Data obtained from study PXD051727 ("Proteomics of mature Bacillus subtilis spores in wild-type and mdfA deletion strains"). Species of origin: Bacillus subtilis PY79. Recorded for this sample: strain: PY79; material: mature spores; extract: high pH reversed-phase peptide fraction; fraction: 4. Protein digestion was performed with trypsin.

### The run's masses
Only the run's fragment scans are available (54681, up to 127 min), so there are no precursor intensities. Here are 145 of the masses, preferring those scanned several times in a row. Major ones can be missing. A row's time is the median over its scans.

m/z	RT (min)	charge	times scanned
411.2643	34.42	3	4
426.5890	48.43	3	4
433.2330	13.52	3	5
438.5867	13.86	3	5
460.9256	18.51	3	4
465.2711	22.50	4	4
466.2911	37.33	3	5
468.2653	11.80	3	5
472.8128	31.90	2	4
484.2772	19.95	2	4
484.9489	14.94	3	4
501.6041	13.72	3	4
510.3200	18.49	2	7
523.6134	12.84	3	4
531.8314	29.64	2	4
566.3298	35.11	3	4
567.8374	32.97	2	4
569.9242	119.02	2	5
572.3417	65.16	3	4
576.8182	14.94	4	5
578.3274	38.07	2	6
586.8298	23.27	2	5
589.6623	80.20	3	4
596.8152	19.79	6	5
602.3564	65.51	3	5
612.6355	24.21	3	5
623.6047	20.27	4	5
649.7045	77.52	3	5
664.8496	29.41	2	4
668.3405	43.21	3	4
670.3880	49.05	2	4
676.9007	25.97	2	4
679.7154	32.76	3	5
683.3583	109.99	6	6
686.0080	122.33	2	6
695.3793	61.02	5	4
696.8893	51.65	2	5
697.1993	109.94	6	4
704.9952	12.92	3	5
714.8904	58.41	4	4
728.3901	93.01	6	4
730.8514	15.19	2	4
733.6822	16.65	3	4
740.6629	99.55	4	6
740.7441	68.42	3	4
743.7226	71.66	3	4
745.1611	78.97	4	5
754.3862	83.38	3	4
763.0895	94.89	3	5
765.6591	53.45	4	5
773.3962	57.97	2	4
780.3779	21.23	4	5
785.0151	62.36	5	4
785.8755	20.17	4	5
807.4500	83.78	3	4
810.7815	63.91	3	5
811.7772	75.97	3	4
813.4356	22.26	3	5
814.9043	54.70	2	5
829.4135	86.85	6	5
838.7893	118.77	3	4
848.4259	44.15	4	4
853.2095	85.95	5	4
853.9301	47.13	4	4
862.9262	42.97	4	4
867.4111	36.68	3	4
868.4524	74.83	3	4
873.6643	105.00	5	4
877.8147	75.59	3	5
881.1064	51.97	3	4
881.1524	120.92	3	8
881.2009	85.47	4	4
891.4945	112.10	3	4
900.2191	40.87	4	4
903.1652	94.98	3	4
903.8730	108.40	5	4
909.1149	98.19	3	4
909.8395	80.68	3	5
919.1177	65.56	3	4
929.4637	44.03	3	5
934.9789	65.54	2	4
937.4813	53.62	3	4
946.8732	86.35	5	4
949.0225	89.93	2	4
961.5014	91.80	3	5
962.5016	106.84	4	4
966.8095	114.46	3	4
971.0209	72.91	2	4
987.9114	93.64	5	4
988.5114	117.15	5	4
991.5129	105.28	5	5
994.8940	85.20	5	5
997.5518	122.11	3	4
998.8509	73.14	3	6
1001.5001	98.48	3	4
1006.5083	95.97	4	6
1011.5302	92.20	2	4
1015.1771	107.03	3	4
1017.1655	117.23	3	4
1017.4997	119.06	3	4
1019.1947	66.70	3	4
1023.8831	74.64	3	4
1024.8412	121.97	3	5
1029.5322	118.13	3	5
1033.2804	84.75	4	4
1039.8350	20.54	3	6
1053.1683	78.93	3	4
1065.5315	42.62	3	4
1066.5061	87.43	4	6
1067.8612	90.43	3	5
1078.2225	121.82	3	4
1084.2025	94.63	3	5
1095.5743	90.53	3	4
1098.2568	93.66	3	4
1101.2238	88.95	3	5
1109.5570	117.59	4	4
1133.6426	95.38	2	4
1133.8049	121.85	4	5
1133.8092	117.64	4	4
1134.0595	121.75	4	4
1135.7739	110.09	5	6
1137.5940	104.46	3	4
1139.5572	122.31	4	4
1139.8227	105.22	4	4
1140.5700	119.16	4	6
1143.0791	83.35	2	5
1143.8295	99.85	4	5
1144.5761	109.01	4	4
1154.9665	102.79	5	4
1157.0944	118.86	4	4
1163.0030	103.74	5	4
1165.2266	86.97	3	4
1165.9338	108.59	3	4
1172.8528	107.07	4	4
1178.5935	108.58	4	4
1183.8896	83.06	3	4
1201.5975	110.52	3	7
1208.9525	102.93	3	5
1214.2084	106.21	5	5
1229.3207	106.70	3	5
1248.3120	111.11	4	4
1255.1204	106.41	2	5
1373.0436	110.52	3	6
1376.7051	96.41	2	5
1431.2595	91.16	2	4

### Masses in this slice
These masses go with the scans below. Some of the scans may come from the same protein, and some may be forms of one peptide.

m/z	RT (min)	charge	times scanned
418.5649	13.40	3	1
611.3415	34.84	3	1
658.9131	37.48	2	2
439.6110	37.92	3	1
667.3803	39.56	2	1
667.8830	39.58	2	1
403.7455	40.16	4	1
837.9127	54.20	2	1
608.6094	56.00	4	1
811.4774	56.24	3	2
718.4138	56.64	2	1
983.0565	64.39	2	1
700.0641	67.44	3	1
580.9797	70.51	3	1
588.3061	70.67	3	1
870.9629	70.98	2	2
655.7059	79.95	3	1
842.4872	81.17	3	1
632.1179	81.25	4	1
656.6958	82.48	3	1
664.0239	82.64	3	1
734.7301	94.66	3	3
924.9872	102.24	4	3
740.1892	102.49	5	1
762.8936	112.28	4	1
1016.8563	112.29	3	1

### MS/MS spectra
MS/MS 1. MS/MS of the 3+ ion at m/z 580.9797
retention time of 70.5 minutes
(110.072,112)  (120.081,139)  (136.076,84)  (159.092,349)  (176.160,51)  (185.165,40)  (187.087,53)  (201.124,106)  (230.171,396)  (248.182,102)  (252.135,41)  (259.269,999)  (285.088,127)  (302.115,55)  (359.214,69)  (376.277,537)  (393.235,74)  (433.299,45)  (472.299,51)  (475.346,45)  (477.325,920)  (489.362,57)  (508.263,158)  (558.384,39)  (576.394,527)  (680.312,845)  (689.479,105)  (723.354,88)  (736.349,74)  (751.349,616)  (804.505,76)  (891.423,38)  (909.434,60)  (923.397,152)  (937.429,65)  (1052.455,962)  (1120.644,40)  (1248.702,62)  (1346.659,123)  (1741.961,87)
Best candidate: [TMT6plex]-YDGDAWDIVTK[TMT6plex], probability 99%
Fragment assignments: {"Y immonium": 136.076, "W immonium": 159.092, "int(VT)": 201.124, "tag ion": 230.171, "int(WD)": 302.115, "y1": 376.277, "b1": 393.235, "y2": 477.325, "b2": 508.263, "y3-H2O": 558.384, "y3": 576.394, "b4": 680.312, "y4": 689.479, "a5": 723.354, "b5": 751.349, "y5": 804.505, "a6": 909.434, "b6": 937.429, "b7": 1052.455}

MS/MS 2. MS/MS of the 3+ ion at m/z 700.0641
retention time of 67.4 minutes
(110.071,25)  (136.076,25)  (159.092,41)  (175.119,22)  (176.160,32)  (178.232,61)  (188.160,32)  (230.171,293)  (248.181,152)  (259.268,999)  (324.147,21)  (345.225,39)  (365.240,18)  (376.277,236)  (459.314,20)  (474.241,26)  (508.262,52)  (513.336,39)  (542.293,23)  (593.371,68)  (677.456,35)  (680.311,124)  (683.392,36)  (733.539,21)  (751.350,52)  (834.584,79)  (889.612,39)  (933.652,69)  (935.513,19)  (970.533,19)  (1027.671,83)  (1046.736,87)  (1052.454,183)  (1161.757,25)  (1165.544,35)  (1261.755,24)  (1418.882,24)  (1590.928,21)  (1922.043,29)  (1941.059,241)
Compared with scan 1, this peptide measures about 357.25 Da heavier. The peaks in common include that scan's b2, b4, b5, b7 and y1. Moved by the same mass: that scan's y2 to 834.584 (y3 here), y3 to 933.652 (y4 here), y4 to 1046.736 (y5 here), y5 to 1161.757 (y6 here).
Best candidate: [TMT6plex]-YDGDAWDIVTK[TMT6plex]K[TMT6plex], probability 99%
Fragment assignments: {"Y immonium": 136.076, "W immonium": 159.092, "tag ion": 230.171, "a1": 365.240, "y1": 376.277, "b2": 508.262, "b4": 680.311, "y2": 733.539, "b5": 751.350, "y3": 834.584, "y4": 933.652, "y5": 1046.736, "b7": 1052.454, "y6": 1161.757, "b8": 1165.544, "y8": 1418.882, "y10": 1590.928}

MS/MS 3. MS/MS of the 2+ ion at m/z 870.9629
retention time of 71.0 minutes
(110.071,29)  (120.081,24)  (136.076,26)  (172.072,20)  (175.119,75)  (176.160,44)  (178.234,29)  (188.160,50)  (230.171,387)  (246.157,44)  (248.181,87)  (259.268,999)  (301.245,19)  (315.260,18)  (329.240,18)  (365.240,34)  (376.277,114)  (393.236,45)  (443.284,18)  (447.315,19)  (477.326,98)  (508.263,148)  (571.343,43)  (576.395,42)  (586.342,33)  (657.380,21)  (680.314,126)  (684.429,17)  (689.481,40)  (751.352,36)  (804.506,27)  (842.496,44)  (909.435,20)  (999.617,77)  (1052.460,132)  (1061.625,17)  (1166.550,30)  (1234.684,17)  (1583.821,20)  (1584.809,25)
Same neutral mass as scan 1, at another charge and at about the same time. Recurring here: that scan's b4, b5, b7, y1, y2, y3, y4 and y5.
Best candidate: [TMT6plex]-YDGDAWDIVTK[TMT6plex], probability 99%
Fragment assignments: {"Y immonium": 136.076, "tag ion": 230.171, "a1": 365.240, "y1": 376.277, "b1": 393.236, "y2": 477.326, "b2": 508.263, "y3": 576.395, "b4": 680.314, "y4": 689.481, "b5": 751.352, "y5": 804.506, "b7": 1052.460, "y7": 1061.625}

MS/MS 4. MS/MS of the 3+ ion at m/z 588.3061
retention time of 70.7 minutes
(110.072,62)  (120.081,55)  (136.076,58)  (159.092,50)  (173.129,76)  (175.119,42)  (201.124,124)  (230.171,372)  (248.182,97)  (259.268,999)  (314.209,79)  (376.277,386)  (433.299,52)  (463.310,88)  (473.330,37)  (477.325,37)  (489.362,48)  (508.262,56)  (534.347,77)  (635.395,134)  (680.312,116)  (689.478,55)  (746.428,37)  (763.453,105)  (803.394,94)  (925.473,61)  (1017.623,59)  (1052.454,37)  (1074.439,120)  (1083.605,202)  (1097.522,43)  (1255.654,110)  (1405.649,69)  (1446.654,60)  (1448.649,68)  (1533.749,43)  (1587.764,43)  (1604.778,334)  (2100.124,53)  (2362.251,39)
Relative to scan 1, the neutral mass is about 21.98 Da heavier. The peaks in common include that scan's b2, b4, y1, y2 and y4. Shifted by that mass: scan 1's b7 to 1074.439.
Best candidate: [TMT6plex]-YDGDAWDIVTK[TMT6plex] and a sodium ion in place of a proton (+21.982 Da), position not fixed by the fragments, probability 90%
Fragment assignments: {"Y immonium": 136.076, "W immonium": 159.092, "tag ion": 230.171, "int(IVT)": 314.209, "y1": 376.277, "y2": 477.325, "b2": 508.262, "b4": 680.312, "y4": 689.478, "b7": 1074.439, "y7": 1083.605, "y9": 1255.654}

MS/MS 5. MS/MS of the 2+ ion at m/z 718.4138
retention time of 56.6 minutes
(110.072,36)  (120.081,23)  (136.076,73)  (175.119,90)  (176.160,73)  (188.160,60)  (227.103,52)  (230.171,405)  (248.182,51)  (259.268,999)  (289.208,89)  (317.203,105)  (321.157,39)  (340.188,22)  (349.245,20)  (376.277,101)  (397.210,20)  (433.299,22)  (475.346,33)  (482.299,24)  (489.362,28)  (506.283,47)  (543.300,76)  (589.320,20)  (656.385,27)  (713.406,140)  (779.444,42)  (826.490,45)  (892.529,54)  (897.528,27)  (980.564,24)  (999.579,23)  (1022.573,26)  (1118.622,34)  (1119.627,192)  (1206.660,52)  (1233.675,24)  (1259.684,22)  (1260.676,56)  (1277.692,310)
Best candidate: [TMT6plex]-SPEIGLATVYR at M+1, probability 99%
Fragment assignments: {"Y immonium": 136.076, "y1": 175.119, "tag ion": 230.171, "a1": 289.208, "b1": 317.203, "y2-NH3": 321.157, "int(PEI)": 340.188, "int(PEIG)": 397.210, "b3": 543.300, "b4": 656.385, "b5": 713.406, "y7": 779.444, "b6": 826.490, "y8": 892.529, "b7": 897.528, "b8-H2O": 980.564, "y10": 1118.622, "y10 M+1": 1119.627}

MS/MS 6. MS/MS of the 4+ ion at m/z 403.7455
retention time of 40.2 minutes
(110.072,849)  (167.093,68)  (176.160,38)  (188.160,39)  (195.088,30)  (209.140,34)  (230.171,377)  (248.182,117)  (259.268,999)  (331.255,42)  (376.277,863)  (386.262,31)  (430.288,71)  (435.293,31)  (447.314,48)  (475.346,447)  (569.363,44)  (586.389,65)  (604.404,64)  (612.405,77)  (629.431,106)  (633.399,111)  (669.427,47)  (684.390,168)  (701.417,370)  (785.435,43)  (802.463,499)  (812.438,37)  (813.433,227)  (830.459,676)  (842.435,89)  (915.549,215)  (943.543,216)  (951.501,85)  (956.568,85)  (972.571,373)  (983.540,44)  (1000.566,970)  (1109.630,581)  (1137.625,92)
Best candidate: [TMT6plex]-SLRDELGHVK[TMT6plex], probability 99%
Fragment assignments: {"H immonium": 110.072, "int(GH-CO)": 167.093, "int(GH)": 195.088, "tag ion": 230.171, "y1": 376.277, "b2": 430.288, "y2": 475.346, "b3-NH3": 569.363, "b3": 586.389, "y3": 612.405, "y4": 669.427, "b4-NH3": 684.390, "b4": 701.417, "a5": 802.463, "b5-NH3": 813.433, "b5": 830.459, "a6": 915.549, "b6": 943.543, "a7": 972.571, "b7-NH3": 983.540, "b7": 1000.566, "a8": 1109.630, "b8": 1137.625}

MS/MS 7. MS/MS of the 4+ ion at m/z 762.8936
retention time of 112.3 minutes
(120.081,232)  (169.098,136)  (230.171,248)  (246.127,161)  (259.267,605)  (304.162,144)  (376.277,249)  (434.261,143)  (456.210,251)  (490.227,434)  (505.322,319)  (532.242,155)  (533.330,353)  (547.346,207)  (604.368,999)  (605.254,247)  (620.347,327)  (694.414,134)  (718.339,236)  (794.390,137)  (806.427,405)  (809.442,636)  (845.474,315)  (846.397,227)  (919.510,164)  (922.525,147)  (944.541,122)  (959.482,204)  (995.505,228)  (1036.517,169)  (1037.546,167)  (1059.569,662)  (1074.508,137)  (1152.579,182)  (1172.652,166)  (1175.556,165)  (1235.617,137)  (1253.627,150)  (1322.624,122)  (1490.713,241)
Best candidate: [TMT6plex]-GFVAPSGVDLIC[Carbamidomethyl]IPAFTDIQIDGEER, probability 99%
Fragment assignments: {"F immonium": 120.081, "int(AP)": 169.098, "tag ion": 230.171, "y2": 304.162, "b2": 434.261, "int(PSGVD)": 456.210, "y4": 490.227, "int(PAFTD)": 532.242, "b3": 533.330, "b4": 604.368, "y5": 605.254, "y6": 718.339, "b7": 845.474, "y7": 846.397, "b8": 944.541, "y8": 959.482, "y17++": 995.505, "b9": 1059.569, "y9": 1074.508, "b10": 1172.652, "y10": 1175.556, "y11": 1322.624, "y13": 1490.713}

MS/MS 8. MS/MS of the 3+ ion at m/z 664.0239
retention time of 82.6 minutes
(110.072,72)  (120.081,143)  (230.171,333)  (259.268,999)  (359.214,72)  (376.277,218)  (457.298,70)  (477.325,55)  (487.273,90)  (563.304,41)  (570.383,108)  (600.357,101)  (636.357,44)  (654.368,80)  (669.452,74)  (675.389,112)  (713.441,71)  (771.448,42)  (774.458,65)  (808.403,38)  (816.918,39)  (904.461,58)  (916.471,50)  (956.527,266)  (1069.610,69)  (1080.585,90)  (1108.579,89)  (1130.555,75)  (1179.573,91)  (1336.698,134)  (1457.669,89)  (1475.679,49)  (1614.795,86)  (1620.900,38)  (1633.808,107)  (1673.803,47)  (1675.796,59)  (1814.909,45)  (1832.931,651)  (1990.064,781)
Best candidate: [TMT6plex]-EQLIFPEIDYDK[TMT6plex] with a sodium ion in place of a proton (+21.982 Da) (unlocalised), probability 90%
Fragment assignments: {"F immonium": 120.081, "tag ion": 230.171, "b1": 359.214, "y1": 376.277, "b2": 487.273, "b3": 600.357, "y3-H2O": 636.357, "y3": 654.368, "b4": 713.441, "y5": 904.461, "y7": 1130.555, "b9": 1336.698, "b11": 1614.795, "parent": 1990.064}

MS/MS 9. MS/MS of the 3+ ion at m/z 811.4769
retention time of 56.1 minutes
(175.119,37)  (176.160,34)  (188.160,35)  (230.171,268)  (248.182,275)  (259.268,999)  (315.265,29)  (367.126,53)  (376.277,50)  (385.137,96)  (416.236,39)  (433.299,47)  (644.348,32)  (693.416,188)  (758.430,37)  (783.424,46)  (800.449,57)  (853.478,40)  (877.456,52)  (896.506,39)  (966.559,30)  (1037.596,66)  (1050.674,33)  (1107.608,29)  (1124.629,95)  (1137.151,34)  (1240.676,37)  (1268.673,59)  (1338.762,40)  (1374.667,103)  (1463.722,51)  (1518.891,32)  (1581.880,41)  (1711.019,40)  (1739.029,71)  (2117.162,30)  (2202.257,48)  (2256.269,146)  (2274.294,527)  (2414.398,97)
Best candidate: [TMT6plex]-GEVERLPEELK[TMT6plex]PYGK[TMT6plex] at M+1, probability 99%
Fragment assignments: {"tag ion": 230.171, "y1": 376.277, "b2": 416.236, "y2": 433.299, "b4": 644.348, "y4": 693.416, "b5-NH3": 783.424, "b5": 800.449, "b6-NH3": 896.506, "y5": 1050.674, "a9": 1240.676, "b9": 1268.673, "y9": 1518.891, "a11": 1711.019, "b11": 1739.029}

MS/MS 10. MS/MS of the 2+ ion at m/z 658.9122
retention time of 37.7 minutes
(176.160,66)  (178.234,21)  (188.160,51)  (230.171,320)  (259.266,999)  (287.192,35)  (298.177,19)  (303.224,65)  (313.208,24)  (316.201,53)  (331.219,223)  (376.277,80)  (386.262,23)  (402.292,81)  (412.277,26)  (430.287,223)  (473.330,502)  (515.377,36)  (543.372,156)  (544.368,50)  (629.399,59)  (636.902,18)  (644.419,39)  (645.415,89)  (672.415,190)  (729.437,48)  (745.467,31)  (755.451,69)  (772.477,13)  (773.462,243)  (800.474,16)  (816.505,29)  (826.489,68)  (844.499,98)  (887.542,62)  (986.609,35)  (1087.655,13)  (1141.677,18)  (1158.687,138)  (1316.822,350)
Best candidate: [TMT6plex]-TVIETAPK[TMT6plex], probability 99%
Fragment assignments: {"tag ion": 230.171, "a1": 303.224, "b1": 331.219, "y1": 376.277, "a2": 402.292, "b2-H2O": 412.277, "b2": 430.287, "y2": 473.330, "a3": 515.377, "b3": 543.372, "y3": 544.368, "a4": 644.419, "y4": 645.415, "b4": 672.415, "a5": 745.467, "b5-H2O": 755.451, "b5": 773.462, "a6": 816.505, "b6-H2O": 826.489, "b6": 844.499, "y6": 887.542, "y7": 986.609, "parent": 1316.822}

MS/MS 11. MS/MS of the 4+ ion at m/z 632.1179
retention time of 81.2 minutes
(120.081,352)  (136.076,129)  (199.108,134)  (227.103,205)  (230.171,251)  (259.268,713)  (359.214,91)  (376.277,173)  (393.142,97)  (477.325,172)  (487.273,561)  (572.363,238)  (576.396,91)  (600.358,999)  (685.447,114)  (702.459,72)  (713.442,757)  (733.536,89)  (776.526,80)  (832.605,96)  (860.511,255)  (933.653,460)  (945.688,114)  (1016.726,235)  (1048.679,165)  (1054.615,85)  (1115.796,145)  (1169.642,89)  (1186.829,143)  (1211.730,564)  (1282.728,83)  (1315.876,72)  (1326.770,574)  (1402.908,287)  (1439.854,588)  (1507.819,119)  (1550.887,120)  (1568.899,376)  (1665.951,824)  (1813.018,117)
Relative to scan 8, this peptide measures about 535.39 Da heavier. The peaks in common include that scan's b1, b2, b3, b4 and y1. Moved by the same mass: that scan's y5 to 1439.854 (y8 here), y7 to 1665.951 (y10 here).
Best candidate: [TMT6plex]-EQLIFPEIDYDK[TMT6plex]VTK[TMT6plex], probability 99%
Fragment assignments: {"F immonium": 120.081, "Y immonium": 136.076, "int(PE-CO)": 199.108, "int(PE)": 227.103, "tag ion": 230.171, "b1": 359.214, "y1": 376.277, "y2": 477.325, "b2": 487.273, "a3": 572.363, "y3": 576.396, "b3": 600.358, "a4": 685.447, "b4": 713.442, "b5": 860.511, "y4": 933.653, "y5": 1048.679, "y7": 1326.770, "y8": 1439.854, "y9-H2O": 1550.887, "y9": 1568.899, "y10": 1665.951, "y11": 1813.018}

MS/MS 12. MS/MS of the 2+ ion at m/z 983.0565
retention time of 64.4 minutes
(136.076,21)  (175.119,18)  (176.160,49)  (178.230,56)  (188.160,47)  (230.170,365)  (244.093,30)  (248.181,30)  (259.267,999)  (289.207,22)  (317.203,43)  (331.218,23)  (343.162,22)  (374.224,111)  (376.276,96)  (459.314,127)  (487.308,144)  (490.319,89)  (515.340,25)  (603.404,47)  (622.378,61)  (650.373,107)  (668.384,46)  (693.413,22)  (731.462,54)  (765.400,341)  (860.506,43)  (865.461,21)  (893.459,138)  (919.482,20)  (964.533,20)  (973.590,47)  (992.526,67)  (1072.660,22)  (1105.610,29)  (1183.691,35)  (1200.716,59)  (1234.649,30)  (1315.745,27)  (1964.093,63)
Best candidate: [TMT6plex]-SGLYDQVIEQLNK[TMT6plex], probability 99%
Fragment assignments: {"Y immonium": 136.076, "tag ion": 230.170, "int(DQ)": 244.093, "a1": 289.207, "b1": 317.203, "int(DQV)": 343.162, "b2": 374.224, "y1": 376.276, "a3": 459.314, "b3": 487.308, "y2": 490.319, "y3": 603.404, "a4": 622.378, "b4": 650.373, "y4": 731.462, "b5": 765.400, "y5": 860.506, "a6": 865.461, "b6": 893.459, "a7": 964.533, "y6": 973.590, "b7": 992.526, "y7": 1072.660, "b8": 1105.610, "y8-NH3": 1183.691, "y8": 1200.716, "b9": 1234.649, "y9": 1315.745}

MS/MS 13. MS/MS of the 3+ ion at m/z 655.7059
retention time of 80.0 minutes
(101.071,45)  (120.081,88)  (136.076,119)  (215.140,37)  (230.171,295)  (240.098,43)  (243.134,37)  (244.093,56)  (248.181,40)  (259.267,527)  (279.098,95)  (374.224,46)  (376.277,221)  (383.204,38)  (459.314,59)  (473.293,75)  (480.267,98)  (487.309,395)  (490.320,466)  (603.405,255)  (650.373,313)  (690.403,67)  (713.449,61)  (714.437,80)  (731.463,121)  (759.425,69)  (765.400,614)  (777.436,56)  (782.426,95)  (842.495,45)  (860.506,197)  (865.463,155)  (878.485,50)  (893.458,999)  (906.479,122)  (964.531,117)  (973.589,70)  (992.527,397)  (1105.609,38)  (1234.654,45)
The same neutral mass as scan 12, in a different charge state, but 16 min later. Recurring here: scan 12's b8, b9, y1, y2, y3, y4, y5 and y6.
Best candidate: [TMT6plex]-SGLYDQVIEQLNK[TMT6plex], probability 99%
Fragment assignments: {"Q immonium": 101.071, "Y immonium": 136.076, "int(IE-CO)": 215.140, "tag ion": 230.171, "int(IE)": 243.134, "int(DQ)": 244.093, "int(YD)": 279.098, "b2": 374.224, "y1": 376.277, "a3": 459.314, "y2-NH3": 473.293, "b3": 487.309, "y2": 490.320, "y3": 603.405, "b4": 650.373, "y4-H2O": 713.449, "y4-NH3": 714.437, "y4": 731.463, "b5": 765.400, "y5-H2O": 842.495, "y5": 860.506, "a6": 865.463, "b6": 893.458, "a7": 964.531, "y6": 973.589, "b7": 992.527, "b8": 1105.609, "b9": 1234.654}

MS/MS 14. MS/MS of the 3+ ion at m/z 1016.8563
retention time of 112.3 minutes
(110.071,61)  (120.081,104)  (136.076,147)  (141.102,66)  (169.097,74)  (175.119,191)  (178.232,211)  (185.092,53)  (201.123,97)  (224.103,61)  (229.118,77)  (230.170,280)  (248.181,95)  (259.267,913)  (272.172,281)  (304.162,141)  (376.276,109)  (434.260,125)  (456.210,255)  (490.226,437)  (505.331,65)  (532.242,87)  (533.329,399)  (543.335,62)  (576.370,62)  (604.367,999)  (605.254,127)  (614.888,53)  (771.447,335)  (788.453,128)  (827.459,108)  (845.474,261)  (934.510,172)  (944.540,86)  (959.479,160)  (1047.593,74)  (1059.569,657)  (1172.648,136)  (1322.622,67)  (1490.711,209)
Same neutral mass as scan 7, in a different charge state and at about the same time. The peaks in common include that scan's b9, b10, y2, y4, y5, y8, y11 and y13.
Best candidate: [TMT6plex]-GFVAPSGVDLIC[Carbamidomethyl]IPAFTDIQIDGEER, probability 99%
Fragment assignments: {"F immonium": 120.081, "int(AP-CO)": 141.102, "int(AP)": 169.097, "y1": 175.119, "int(PS)": 185.092, "int(DL-CO)": 201.123, "int(DL)": 229.118, "tag ion": 230.170, "y2": 304.162, "b2": 434.260, "int(PSGVD)": 456.210, "y4": 490.226, "a3": 505.331, "int(PAFTD)": 532.242, "b3": 533.329, "a4": 576.370, "b4": 604.367, "y5": 605.254, "b6": 788.453, "b7-H2O": 827.459, "b7": 845.474, "b8": 944.540, "y8": 959.479, "b9": 1059.569, "b10": 1172.648, "y11": 1322.622, "y13": 1490.711}

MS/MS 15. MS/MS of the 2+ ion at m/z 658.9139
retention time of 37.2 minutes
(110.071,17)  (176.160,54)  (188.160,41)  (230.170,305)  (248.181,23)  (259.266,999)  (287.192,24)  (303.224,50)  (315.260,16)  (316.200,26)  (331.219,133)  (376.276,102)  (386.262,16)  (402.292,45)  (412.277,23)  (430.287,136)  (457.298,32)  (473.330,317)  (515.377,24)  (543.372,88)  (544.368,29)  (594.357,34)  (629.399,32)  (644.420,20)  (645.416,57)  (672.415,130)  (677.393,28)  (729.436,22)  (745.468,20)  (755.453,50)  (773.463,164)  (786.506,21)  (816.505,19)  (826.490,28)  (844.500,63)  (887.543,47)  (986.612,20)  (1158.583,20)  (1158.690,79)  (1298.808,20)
The same precursor as scan 10. The peaks in common include that scan's b5, b6, y1, y2, y3, y4, y6 and y7.
Best candidate: [TMT6plex]-TVIETAPK[TMT6plex], probability 99%
Fragment assignments: {"tag ion": 230.170, "a1": 303.224, "b1": 331.219, "y1": 376.276, "a2": 402.292, "b2-H2O": 412.277, "b2": 430.287, "y2": 473.330, "a3": 515.377, "b3": 543.372, "y3": 544.368, "a4": 644.420, "y4": 645.416, "b4": 672.415, "a5": 745.468, "b5-H2O": 755.453, "b5": 773.463, "a6": 816.505, "b6-H2O": 826.490, "b6": 844.500, "y6": 887.543, "y7": 986.612}

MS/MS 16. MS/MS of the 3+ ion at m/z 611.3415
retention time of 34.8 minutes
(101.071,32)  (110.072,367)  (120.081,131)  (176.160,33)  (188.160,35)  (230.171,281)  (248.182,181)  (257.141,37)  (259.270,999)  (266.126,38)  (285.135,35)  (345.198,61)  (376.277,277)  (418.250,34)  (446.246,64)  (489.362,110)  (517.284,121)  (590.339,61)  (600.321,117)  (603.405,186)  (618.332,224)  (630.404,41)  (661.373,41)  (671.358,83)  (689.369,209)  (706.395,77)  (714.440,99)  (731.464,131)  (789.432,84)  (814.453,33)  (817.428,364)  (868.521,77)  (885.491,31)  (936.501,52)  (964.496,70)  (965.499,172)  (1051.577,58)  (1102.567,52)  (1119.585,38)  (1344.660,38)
Best candidate: [TMT6plex]-DTATAQFHQNIK[TMT6plex], probability 99%
Fragment assignments: {"Q immonium": 101.071, "H immonium": 110.072, "F immonium": 120.081, "tag ion": 230.171, "int(FH-CO)": 257.141, "int(HQ)": 266.126, "int(FH)": 285.135, "b1": 345.198, "y1": 376.277, "a2": 418.250, "b2": 446.246, "y2": 489.362, "b3": 517.284, "a4": 590.339, "b4-H2O": 600.321, "y3": 603.405, "b4": 618.332, "a5": 661.373, "b5-H2O": 671.358, "b5": 689.369, "y4-NH3": 714.440, "y4": 731.464, "a6": 789.432, "b6": 817.428, "y5": 868.521, "a7": 936.501, "b7": 964.496}

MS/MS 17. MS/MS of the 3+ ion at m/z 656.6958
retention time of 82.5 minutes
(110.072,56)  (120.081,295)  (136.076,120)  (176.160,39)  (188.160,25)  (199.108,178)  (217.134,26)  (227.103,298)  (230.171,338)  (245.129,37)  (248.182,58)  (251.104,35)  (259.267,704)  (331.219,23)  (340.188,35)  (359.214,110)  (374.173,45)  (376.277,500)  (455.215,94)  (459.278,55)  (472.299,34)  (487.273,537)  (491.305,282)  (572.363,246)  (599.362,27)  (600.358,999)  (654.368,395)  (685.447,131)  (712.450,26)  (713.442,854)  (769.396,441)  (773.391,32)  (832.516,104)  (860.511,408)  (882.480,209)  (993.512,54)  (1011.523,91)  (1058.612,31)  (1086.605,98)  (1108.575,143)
Relative to scan 8, the neutral mass is about 21.98 Da lighter. The peaks in common include scan 8's b1, b2, b3, b4, y1 and y3. Shifted by that mass: that scan's y5 to 882.480, y7 to 1108.575.
Best candidate: [TMT6plex]-EQLIFPEIDYDK[TMT6plex], probability 99%
Fragment assignments: {"F immonium": 120.081, "Y immonium": 136.076, "int(PE-CO)": 199.108, "int(FP-CO)": 217.134, "int(PE)": 227.103, "tag ion": 230.171, "int(FP)": 245.129, "a1": 331.219, "int(PEI)": 340.188, "b1": 359.214, "int(FPE)": 374.173, "y1": 376.277, "int(PEID)": 455.215, "a2": 459.278, "b2": 487.273, "y2": 491.305, "a3": 572.363, "b3": 600.358, "y3": 654.368, "a4": 685.447, "b4": 713.442, "y4": 769.396, "a5": 832.516, "b5": 860.511, "y5": 882.480, "y6-H2O": 993.512, "y6": 1011.523, "a7": 1058.612, "b7": 1086.605, "y7": 1108.575}

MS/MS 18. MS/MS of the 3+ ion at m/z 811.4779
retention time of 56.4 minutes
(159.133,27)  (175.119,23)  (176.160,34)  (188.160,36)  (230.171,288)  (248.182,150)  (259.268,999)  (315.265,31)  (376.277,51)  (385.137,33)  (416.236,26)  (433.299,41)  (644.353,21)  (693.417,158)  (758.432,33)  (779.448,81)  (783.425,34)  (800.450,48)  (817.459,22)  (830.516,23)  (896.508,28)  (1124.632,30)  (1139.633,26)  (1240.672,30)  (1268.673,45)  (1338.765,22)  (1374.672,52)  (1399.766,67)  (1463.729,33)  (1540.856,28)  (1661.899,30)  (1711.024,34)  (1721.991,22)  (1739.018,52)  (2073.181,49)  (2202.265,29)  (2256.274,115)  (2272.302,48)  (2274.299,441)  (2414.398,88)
Best candidate: [TMT6plex]-GEVERLPEELK[TMT6plex]PYGK[TMT6plex] at M+1, probability 99%
Fragment assignments: {"tag ion": 230.171, "y1": 376.277, "b2": 416.236, "y2": 433.299, "b4": 644.353, "y4": 693.417, "b5-NH3": 783.425, "b5": 800.450, "b6-NH3": 896.508, "b8": 1139.633, "a9": 1240.672, "b9": 1268.673, "a11": 1711.024, "b11-NH3": 1721.991, "b11": 1739.018}

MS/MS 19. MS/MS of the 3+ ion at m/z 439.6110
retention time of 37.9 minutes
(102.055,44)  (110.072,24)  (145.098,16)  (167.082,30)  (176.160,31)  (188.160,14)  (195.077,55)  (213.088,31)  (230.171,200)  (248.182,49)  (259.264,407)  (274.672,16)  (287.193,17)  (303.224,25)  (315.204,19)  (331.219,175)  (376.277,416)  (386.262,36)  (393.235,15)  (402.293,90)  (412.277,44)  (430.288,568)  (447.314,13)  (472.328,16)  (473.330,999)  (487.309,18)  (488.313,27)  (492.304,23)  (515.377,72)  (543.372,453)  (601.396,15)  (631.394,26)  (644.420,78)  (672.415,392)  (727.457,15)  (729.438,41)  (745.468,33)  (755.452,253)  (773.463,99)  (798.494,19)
Same neutral mass as scan 10, at another charge and at about the same time. Shared peaks include scan 10's b1, b2, b3, b4, b5, y1 and y2.
Best candidate: [TMT6plex]-TVIETAPK[TMT6plex], probability 99%
Fragment assignments: {"E immonium": 102.055, "tag ion": 230.171, "a1": 303.224, "b1": 331.219, "y1": 376.277, "a2": 402.293, "b2-H2O": 412.277, "b2": 430.288, "y2": 473.330, "a3": 515.377, "b3": 543.372, "a4": 644.420, "b4": 672.415, "a5": 745.468, "b5-H2O": 755.452, "b5": 773.463}

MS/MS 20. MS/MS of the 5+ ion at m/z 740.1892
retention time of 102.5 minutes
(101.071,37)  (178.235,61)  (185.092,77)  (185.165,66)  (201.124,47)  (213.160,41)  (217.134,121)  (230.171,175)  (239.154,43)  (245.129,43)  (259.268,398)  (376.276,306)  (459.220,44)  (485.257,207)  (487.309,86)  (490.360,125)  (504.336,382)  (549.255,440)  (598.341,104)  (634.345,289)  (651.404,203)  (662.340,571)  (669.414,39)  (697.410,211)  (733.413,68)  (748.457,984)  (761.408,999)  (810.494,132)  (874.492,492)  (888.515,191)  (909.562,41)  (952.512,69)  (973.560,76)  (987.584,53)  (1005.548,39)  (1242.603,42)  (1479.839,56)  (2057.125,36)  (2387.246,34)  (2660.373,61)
Best candidate: [TMT6plex]-GM[Oxidation]DIVIVTTANTDEEARELLTQVGM[Oxidation]PFQK[TMT6plex], probability 90%
Fragment assignments: {"Q immonium": 101.071, "int(IV-CO)": 185.165, "int(VT)": 201.124, "int(IV)": 213.160, "int(PF-CO)": 217.134, "tag ion": 230.171, "int(PF)": 245.129, "y1": 376.276, "b3-CH4SO": 485.257, "y2-NH3": 487.309, "y2": 504.336, "b3": 549.255, "b4-CH4SO": 598.341, "a4": 634.345, "y3": 651.404, "b4": 662.340, "b5-CH4SO": 697.410, "a5": 733.413, "y4": 748.457, "b5": 761.408, "b6-CH4SO": 810.494, "b6": 874.492, "y6-CH4SO": 888.515, "b7-CH4SO": 909.562, "y6": 952.512, "b7": 973.560, "y7-CH4SO": 987.584, "y16-CH4SO": 2057.125, "y19-CH4SO": 2387.246, "y22-CH4SO": 2660.373}

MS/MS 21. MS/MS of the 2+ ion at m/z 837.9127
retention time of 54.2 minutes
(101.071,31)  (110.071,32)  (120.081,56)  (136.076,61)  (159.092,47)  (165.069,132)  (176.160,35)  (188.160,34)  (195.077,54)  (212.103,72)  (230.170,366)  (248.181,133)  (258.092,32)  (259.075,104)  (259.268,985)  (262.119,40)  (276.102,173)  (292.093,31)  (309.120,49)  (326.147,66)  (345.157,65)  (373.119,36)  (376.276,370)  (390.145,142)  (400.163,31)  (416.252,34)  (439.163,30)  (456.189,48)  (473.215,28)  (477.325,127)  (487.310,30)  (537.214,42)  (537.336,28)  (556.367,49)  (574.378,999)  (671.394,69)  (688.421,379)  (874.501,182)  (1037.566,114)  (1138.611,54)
Best candidate: M[Oxidation]QNFTYWNPTK[TMT6plex], probability 99%
Fragment assignments: {"Q immonium": 101.071, "F immonium": 120.081, "Y immonium": 136.076, "W immonium": 159.092, "b2-CH4SO": 212.103, "tag ion": 230.170, "b2-H2O": 258.092, "b2-NH3": 259.075, "int(NF)": 262.119, "b2": 276.102, "b3-CH4SO": 326.147, "b3-NH3": 373.119, "y1": 376.276, "b3": 390.145, "b4-CH4SO": 473.215, "y2": 477.325, "b4": 537.214, "y3-H2O": 556.367, "y3": 574.378, "y4-NH3": 671.394, "y4": 688.421, "y5": 874.501, "y6": 1037.566, "y7": 1138.611}

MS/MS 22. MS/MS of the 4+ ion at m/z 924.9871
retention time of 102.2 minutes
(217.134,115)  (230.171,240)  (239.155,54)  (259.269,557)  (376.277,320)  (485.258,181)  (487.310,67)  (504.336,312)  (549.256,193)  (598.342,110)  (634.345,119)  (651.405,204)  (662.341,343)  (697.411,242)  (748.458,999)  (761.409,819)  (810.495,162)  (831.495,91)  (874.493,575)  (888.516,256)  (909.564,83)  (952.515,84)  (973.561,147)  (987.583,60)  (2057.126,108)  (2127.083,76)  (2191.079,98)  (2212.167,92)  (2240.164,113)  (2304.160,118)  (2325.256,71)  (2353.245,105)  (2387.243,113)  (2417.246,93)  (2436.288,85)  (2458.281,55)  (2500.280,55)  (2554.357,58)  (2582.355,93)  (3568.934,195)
The same neutral mass as scan 20, at another charge and at about the same time. Shared peaks include scan 20's b5, b6, b7, y1, y2, y3, y4 and y6.
Best candidate: [TMT6plex]-GM[Oxidation]DIVIVTTANTDEEARELLTQVGM[Oxidation]PFQK[TMT6plex], probability 90%
Fragment assignments: {"tag ion": 230.171, "y1": 376.277, "b3-CH4SO": 485.258, "y2-NH3": 487.310, "y2": 504.336, "b3": 549.256, "b4-CH4SO": 598.342, "a4": 634.345, "y3": 651.405, "b4": 662.341, "b5-CH4SO": 697.411, "y4": 748.458, "b5": 761.409, "b6-CH4SO": 810.495, "y5-CH4SO": 831.495, "b6": 874.493, "y6-CH4SO": 888.516, "b7-CH4SO": 909.564, "y6": 952.515, "b7": 973.561, "y7-CH4SO": 987.583, "y16-CH4SO": 2057.126, "b18-CH4SO": 2127.083, "b18": 2191.079, "b19-CH4SO": 2240.164, "b19": 2304.160, "b20-CH4SO": 2353.245, "y19-CH4SO": 2387.243, "b20": 2417.246, "y20-CH4SO": 2458.281, "b21-H2O": 2500.280, "b22-CH4SO": 2582.355}

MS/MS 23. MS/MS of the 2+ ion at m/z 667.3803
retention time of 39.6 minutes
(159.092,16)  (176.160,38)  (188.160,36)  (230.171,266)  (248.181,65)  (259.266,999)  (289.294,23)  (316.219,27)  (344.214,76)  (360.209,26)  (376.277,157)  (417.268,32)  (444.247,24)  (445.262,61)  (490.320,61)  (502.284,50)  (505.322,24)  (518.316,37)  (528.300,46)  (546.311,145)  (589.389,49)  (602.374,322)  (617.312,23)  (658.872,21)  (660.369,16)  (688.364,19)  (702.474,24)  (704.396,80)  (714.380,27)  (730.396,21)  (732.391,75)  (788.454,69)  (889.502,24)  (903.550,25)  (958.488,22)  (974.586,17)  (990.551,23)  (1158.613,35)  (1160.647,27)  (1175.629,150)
Best candidate: [TMT6plex]-NTTWPEK[TMT6plex], probability 99%
Fragment assignments: {"W immonium": 159.092, "tag ion": 230.171, "a1": 316.219, "b1": 344.214, "y1": 376.277, "a2": 417.268, "b2": 445.262, "y2": 505.322, "a3": 518.316, "b3-H2O": 528.300, "b3": 546.311, "y3": 602.374, "parent-NH3++": 658.872, "a4": 704.396, "b4-H2O": 714.380, "b4": 732.391, "y4": 788.454, "y5": 889.502, "b6": 958.488, "y6": 990.551}

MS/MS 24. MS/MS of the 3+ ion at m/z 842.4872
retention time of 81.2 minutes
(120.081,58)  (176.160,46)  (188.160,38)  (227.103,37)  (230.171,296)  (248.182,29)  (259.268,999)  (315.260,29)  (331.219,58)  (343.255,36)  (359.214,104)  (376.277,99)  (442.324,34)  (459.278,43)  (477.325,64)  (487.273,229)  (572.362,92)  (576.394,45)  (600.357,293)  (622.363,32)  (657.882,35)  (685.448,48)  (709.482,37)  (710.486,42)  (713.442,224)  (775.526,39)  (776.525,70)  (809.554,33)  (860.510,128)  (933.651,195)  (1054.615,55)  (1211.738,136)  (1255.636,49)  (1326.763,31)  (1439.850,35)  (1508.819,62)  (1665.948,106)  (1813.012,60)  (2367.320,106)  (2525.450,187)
The same neutral mass as scan 11, at another charge and at about the same time. Shared peaks include scan 11's y1, y2, y3, y4, y7, y8, y10 and y11.
Best candidate: [TMT6plex]-EQLIFPEIDYDK[TMT6plex]VTK[TMT6plex], probability 99%
Fragment assignments: {"F immonium": 120.081, "int(PE)": 227.103, "tag ion": 230.171, "a1": 331.219, "b1": 359.214, "y1": 376.277, "a2": 459.278, "y2": 477.325, "b2": 487.273, "a3": 572.362, "y3": 576.394, "b3": 600.357, "a4": 685.448, "b4": 713.442, "b5": 860.510, "y4": 933.651, "y6": 1211.738, "y7": 1326.763, "y8": 1439.850, "y10": 1665.948, "y11": 1813.012, "parent": 2525.450}

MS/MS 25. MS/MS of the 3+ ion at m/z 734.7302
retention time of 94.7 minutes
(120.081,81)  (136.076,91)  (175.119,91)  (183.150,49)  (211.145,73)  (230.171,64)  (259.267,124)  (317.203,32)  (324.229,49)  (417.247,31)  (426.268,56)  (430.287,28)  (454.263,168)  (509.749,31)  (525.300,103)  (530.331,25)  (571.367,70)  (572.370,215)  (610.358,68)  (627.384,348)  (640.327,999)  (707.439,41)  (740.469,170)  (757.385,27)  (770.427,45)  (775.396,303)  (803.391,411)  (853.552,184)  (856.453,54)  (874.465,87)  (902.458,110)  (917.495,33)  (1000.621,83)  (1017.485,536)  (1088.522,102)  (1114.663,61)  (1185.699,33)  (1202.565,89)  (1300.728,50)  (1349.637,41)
Best candidate: [TMT6plex]-SHADYVDANFLLPLLER, probability 99%
Fragment assignments: {"F immonium": 120.081, "Y immonium": 136.076, "y1": 175.119, "int(LP-CO)": 183.150, "int(LP)": 211.145, "tag ion": 230.171, "b1": 317.203, "int(LLP)": 324.229, "y3": 417.247, "a2": 426.268, "b2": 454.263, "b3": 525.300, "y4": 530.331, "y5-NH3": 610.358, "y5": 627.384, "b4": 640.327, "y6": 740.469, "a5": 775.396, "b5": 803.391, "y7": 853.552, "a6": 874.465, "b6": 902.458, "y8": 1000.621, "b7": 1017.485, "b8": 1088.522, "y9": 1114.663, "y10": 1185.699, "b9": 1202.565, "y11": 1300.728, "b10": 1349.637}

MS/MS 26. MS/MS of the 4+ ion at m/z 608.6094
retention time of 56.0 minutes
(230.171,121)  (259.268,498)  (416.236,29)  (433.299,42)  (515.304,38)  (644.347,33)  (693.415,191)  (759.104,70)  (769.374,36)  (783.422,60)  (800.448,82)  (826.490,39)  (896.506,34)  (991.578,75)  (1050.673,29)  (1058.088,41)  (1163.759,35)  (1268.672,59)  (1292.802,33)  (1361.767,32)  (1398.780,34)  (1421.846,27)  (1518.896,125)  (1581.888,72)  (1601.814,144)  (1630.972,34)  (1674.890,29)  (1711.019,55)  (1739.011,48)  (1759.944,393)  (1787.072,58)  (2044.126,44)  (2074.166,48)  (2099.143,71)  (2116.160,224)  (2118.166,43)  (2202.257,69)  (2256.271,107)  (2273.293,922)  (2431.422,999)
Best candidate: [TMT6plex]-GEVERLPEELK[TMT6plex]PYGK[TMT6plex], probability 99%
Fragment assignments: {"tag ion": 230.171, "b2": 416.236, "y2": 433.299, "b3": 515.304, "b4": 644.347, "y4": 693.415, "b5-NH3": 783.422, "b5": 800.448, "b6-NH3": 896.506, "y5": 1050.673, "y6": 1163.759, "b9": 1268.672, "y7": 1292.802, "y8": 1421.846, "y9": 1518.896, "a11": 1711.019, "b11": 1739.011, "parent": 2431.422}

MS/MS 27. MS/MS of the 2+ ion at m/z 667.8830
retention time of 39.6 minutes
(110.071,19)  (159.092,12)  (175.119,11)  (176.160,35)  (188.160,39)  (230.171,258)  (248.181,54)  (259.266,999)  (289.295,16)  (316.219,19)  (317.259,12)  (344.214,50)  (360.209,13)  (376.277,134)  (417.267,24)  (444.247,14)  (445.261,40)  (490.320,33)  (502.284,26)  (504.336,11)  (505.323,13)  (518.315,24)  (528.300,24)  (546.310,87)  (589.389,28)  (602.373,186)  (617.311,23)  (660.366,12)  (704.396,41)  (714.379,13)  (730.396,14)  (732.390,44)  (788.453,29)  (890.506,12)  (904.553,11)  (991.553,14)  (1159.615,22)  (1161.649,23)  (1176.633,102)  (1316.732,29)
Best candidate: [TMT6plex]-NTTWPEK[TMT6plex] at M+1, probability 99%
Fragment assignments: {"W immonium": 159.092, "tag ion": 230.171, "a1": 316.219, "b1": 344.214, "y1": 376.277, "a2": 417.267, "b2": 445.261, "y2": 505.323, "a3": 518.315, "b3-H2O": 528.300, "b3": 546.310, "y3": 602.373, "a4": 704.396, "b4-H2O": 714.379, "b4": 732.390, "y4": 788.453}

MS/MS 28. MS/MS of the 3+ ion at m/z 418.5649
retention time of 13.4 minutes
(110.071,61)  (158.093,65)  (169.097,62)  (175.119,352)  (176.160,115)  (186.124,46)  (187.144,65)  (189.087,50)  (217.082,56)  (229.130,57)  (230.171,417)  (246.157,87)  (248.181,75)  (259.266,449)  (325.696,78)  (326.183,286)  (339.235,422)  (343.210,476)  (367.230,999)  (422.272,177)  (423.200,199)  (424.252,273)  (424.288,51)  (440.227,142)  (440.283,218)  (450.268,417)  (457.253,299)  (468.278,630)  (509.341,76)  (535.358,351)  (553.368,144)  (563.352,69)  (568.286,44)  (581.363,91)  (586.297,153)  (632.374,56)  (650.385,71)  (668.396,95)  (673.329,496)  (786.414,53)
Best candidate: [TMT6plex]-HTLSENPAR, probability 99%
Fragment assignments: {"H immonium": 110.071, "y1-NH3": 158.093, "int(PA)": 169.097, "y1": 175.119, "int(SE-CO)": 189.087, "int(SE)": 217.082, "y4++": 229.130, "tag ion": 230.171, "y2": 246.157, "b4-H2O++": 325.696, "y3-NH3": 326.183, "a1": 339.235, "y3": 343.210, "b1": 367.230, "y4-NH3": 440.227, "a2": 440.283, "b2-H2O": 450.268, "y4": 457.253, "b2": 468.278, "a3": 553.368, "b3-H2O": 563.352, "y5-H2O": 568.286, "b3": 581.363, "y5": 586.297, "b4-H2O": 650.385, "b4": 668.396, "y6": 673.329, "y7": 786.414}

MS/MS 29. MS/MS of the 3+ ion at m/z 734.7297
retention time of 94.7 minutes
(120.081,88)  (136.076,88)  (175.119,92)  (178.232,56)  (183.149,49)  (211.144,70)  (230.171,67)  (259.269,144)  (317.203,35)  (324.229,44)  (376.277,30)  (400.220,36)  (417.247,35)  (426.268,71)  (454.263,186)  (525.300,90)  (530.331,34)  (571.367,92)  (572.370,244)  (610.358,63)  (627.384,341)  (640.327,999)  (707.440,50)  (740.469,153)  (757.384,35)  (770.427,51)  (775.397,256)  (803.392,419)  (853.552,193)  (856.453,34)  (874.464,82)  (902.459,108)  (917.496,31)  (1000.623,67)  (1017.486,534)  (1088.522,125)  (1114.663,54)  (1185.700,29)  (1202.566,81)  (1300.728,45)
Same precursor as scan 25 and at about the same time. The peaks in common include scan 25's y4, y5, y6, y7, y8, y9, y10 and y11.
Best candidate: [TMT6plex]-SHADYVDANFLLPLLER, probability 99%
Fragment assignments: {"F immonium": 120.081, "Y immonium": 136.076, "y1": 175.119, "int(LP-CO)": 183.149, "int(LP)": 211.144, "tag ion": 230.171, "b1": 317.203, "int(LLP)": 324.229, "y3-NH3": 400.220, "y3": 417.247, "a2": 426.268, "b2": 454.263, "b3": 525.300, "y4": 530.331, "y5-NH3": 610.358, "y5": 627.384, "b4": 640.327, "y6": 740.469, "a5": 775.397, "b5": 803.392, "y7": 853.552, "a6": 874.464, "b6": 902.459, "y8": 1000.623, "b7": 1017.486, "b8": 1088.522, "y9": 1114.663, "y10": 1185.700, "b9": 1202.566, "y11": 1300.728}

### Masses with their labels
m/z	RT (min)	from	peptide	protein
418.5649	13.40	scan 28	[TMT6plex]-HTLSENPAR	yugJ
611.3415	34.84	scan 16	[TMT6plex]-DTATAQFHQNIK[TMT6plex]	uvsE
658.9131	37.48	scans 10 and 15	[TMT6plex]-TVIETAPK[TMT6plex]	yugJ (or a close relative)
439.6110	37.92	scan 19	[TMT6plex]-TVIETAPK[TMT6plex]	yugJ (or a close relative)
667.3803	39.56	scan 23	[TMT6plex]-NTTWPEK[TMT6plex]	mreC
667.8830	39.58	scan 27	[TMT6plex]-NTTWPEK[TMT6plex] at M+1	mreC
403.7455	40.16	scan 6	[TMT6plex]-SLRDELGHVK[TMT6plex]	mreC
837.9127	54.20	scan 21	M[Oxidation]QNFTYWNPTK[TMT6plex]	yugJ
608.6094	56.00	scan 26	[TMT6plex]-GEVERLPEELK[TMT6plex]PYGK[TMT6plex]	yugJ
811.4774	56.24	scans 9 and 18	[TMT6plex]-GEVERLPEELK[TMT6plex]PYGK[TMT6plex] at M+1	yugJ
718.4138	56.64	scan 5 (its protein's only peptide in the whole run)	[TMT6plex]-SPEIGLATVYR at M+1	fur (rests on one peptide)
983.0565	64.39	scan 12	[TMT6plex]-SGLYDQVIEQLNK[TMT6plex]	yugJ
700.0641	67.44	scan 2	[TMT6plex]-YDGDAWDIVTK[TMT6plex]K[TMT6plex]	yugJ
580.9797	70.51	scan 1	[TMT6plex]-YDGDAWDIVTK[TMT6plex]	yugJ
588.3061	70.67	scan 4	[TMT6plex]-YDGDAWDIVTK[TMT6plex] + a sodium ion in place of a proton (+21.982 Da) (site open)	yugJ
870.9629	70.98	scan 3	[TMT6plex]-YDGDAWDIVTK[TMT6plex]	yugJ
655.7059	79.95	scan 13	[TMT6plex]-SGLYDQVIEQLNK[TMT6plex]	yugJ
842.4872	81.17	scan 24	[TMT6plex]-EQLIFPEIDYDK[TMT6plex]VTK[TMT6plex]	rplE
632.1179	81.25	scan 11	[TMT6plex]-EQLIFPEIDYDK[TMT6plex]VTK[TMT6plex]	rplE
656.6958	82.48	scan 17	[TMT6plex]-EQLIFPEIDYDK[TMT6plex]	rplE
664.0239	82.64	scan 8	[TMT6plex]-EQLIFPEIDYDK[TMT6plex] + a sodium ion in place of a proton (+21.982 Da) (site open)	rplE
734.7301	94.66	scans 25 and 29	[TMT6plex]-SHADYVDANFLLPLLER	uvsE
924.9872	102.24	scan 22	[TMT6plex]-GM[Oxidation]DIVIVTTANTDEEARELLTQVGM[Oxidation]PFQK[TMT6plex]	rplE
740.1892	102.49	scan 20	[TMT6plex]-GM[Oxidation]DIVIVTTANTDEEARELLTQVGM[Oxidation]PFQK[TMT6plex]	rplE
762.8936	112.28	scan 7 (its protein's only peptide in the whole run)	[TMT6plex]-GFVAPSGVDLIC[Carbamidomethyl]IPAFTDIQIDGEER	spoVS (rests on one peptide)
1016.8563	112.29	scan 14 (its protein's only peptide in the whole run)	[TMT6plex]-GFVAPSGVDLIC[Carbamidomethyl]IPAFTDIQIDGEER	spoVS (rests on one peptide)

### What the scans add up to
- Scans 1, 2, 3, 4, 9, 10, 12, 13, 15, 18, 19, 21, 26 and 28: 7 peptides of Probable NADH-dependent butanol dehydrogenase 1 (yugJ, O05239). These scans cover residues 1-11, 17-31, 45-57, 113-124, 223-230 and 295-303 of its 387 residues. 1 of the peptides could also come from a close relative.
- Scans 6, 23 and 27: 2 peptides of Cell shape-determining protein MreC (mreC, Q01466). These scans cover residues 29-35 and 98-107 of its 290 residues.
- Scans 8, 11, 17, 20, 22 and 24: 3 peptides of Large ribosomal subunit protein uL5 (rplE, P12877). These scans cover residues 134-148 and 151-179 of its 179 residues.
- Scans 16, 25 and 29: 2 peptides of UV DNA damage endonuclease (uvsE, P45864). These scans cover residues 162-173 and 258-274 of its 320 residues.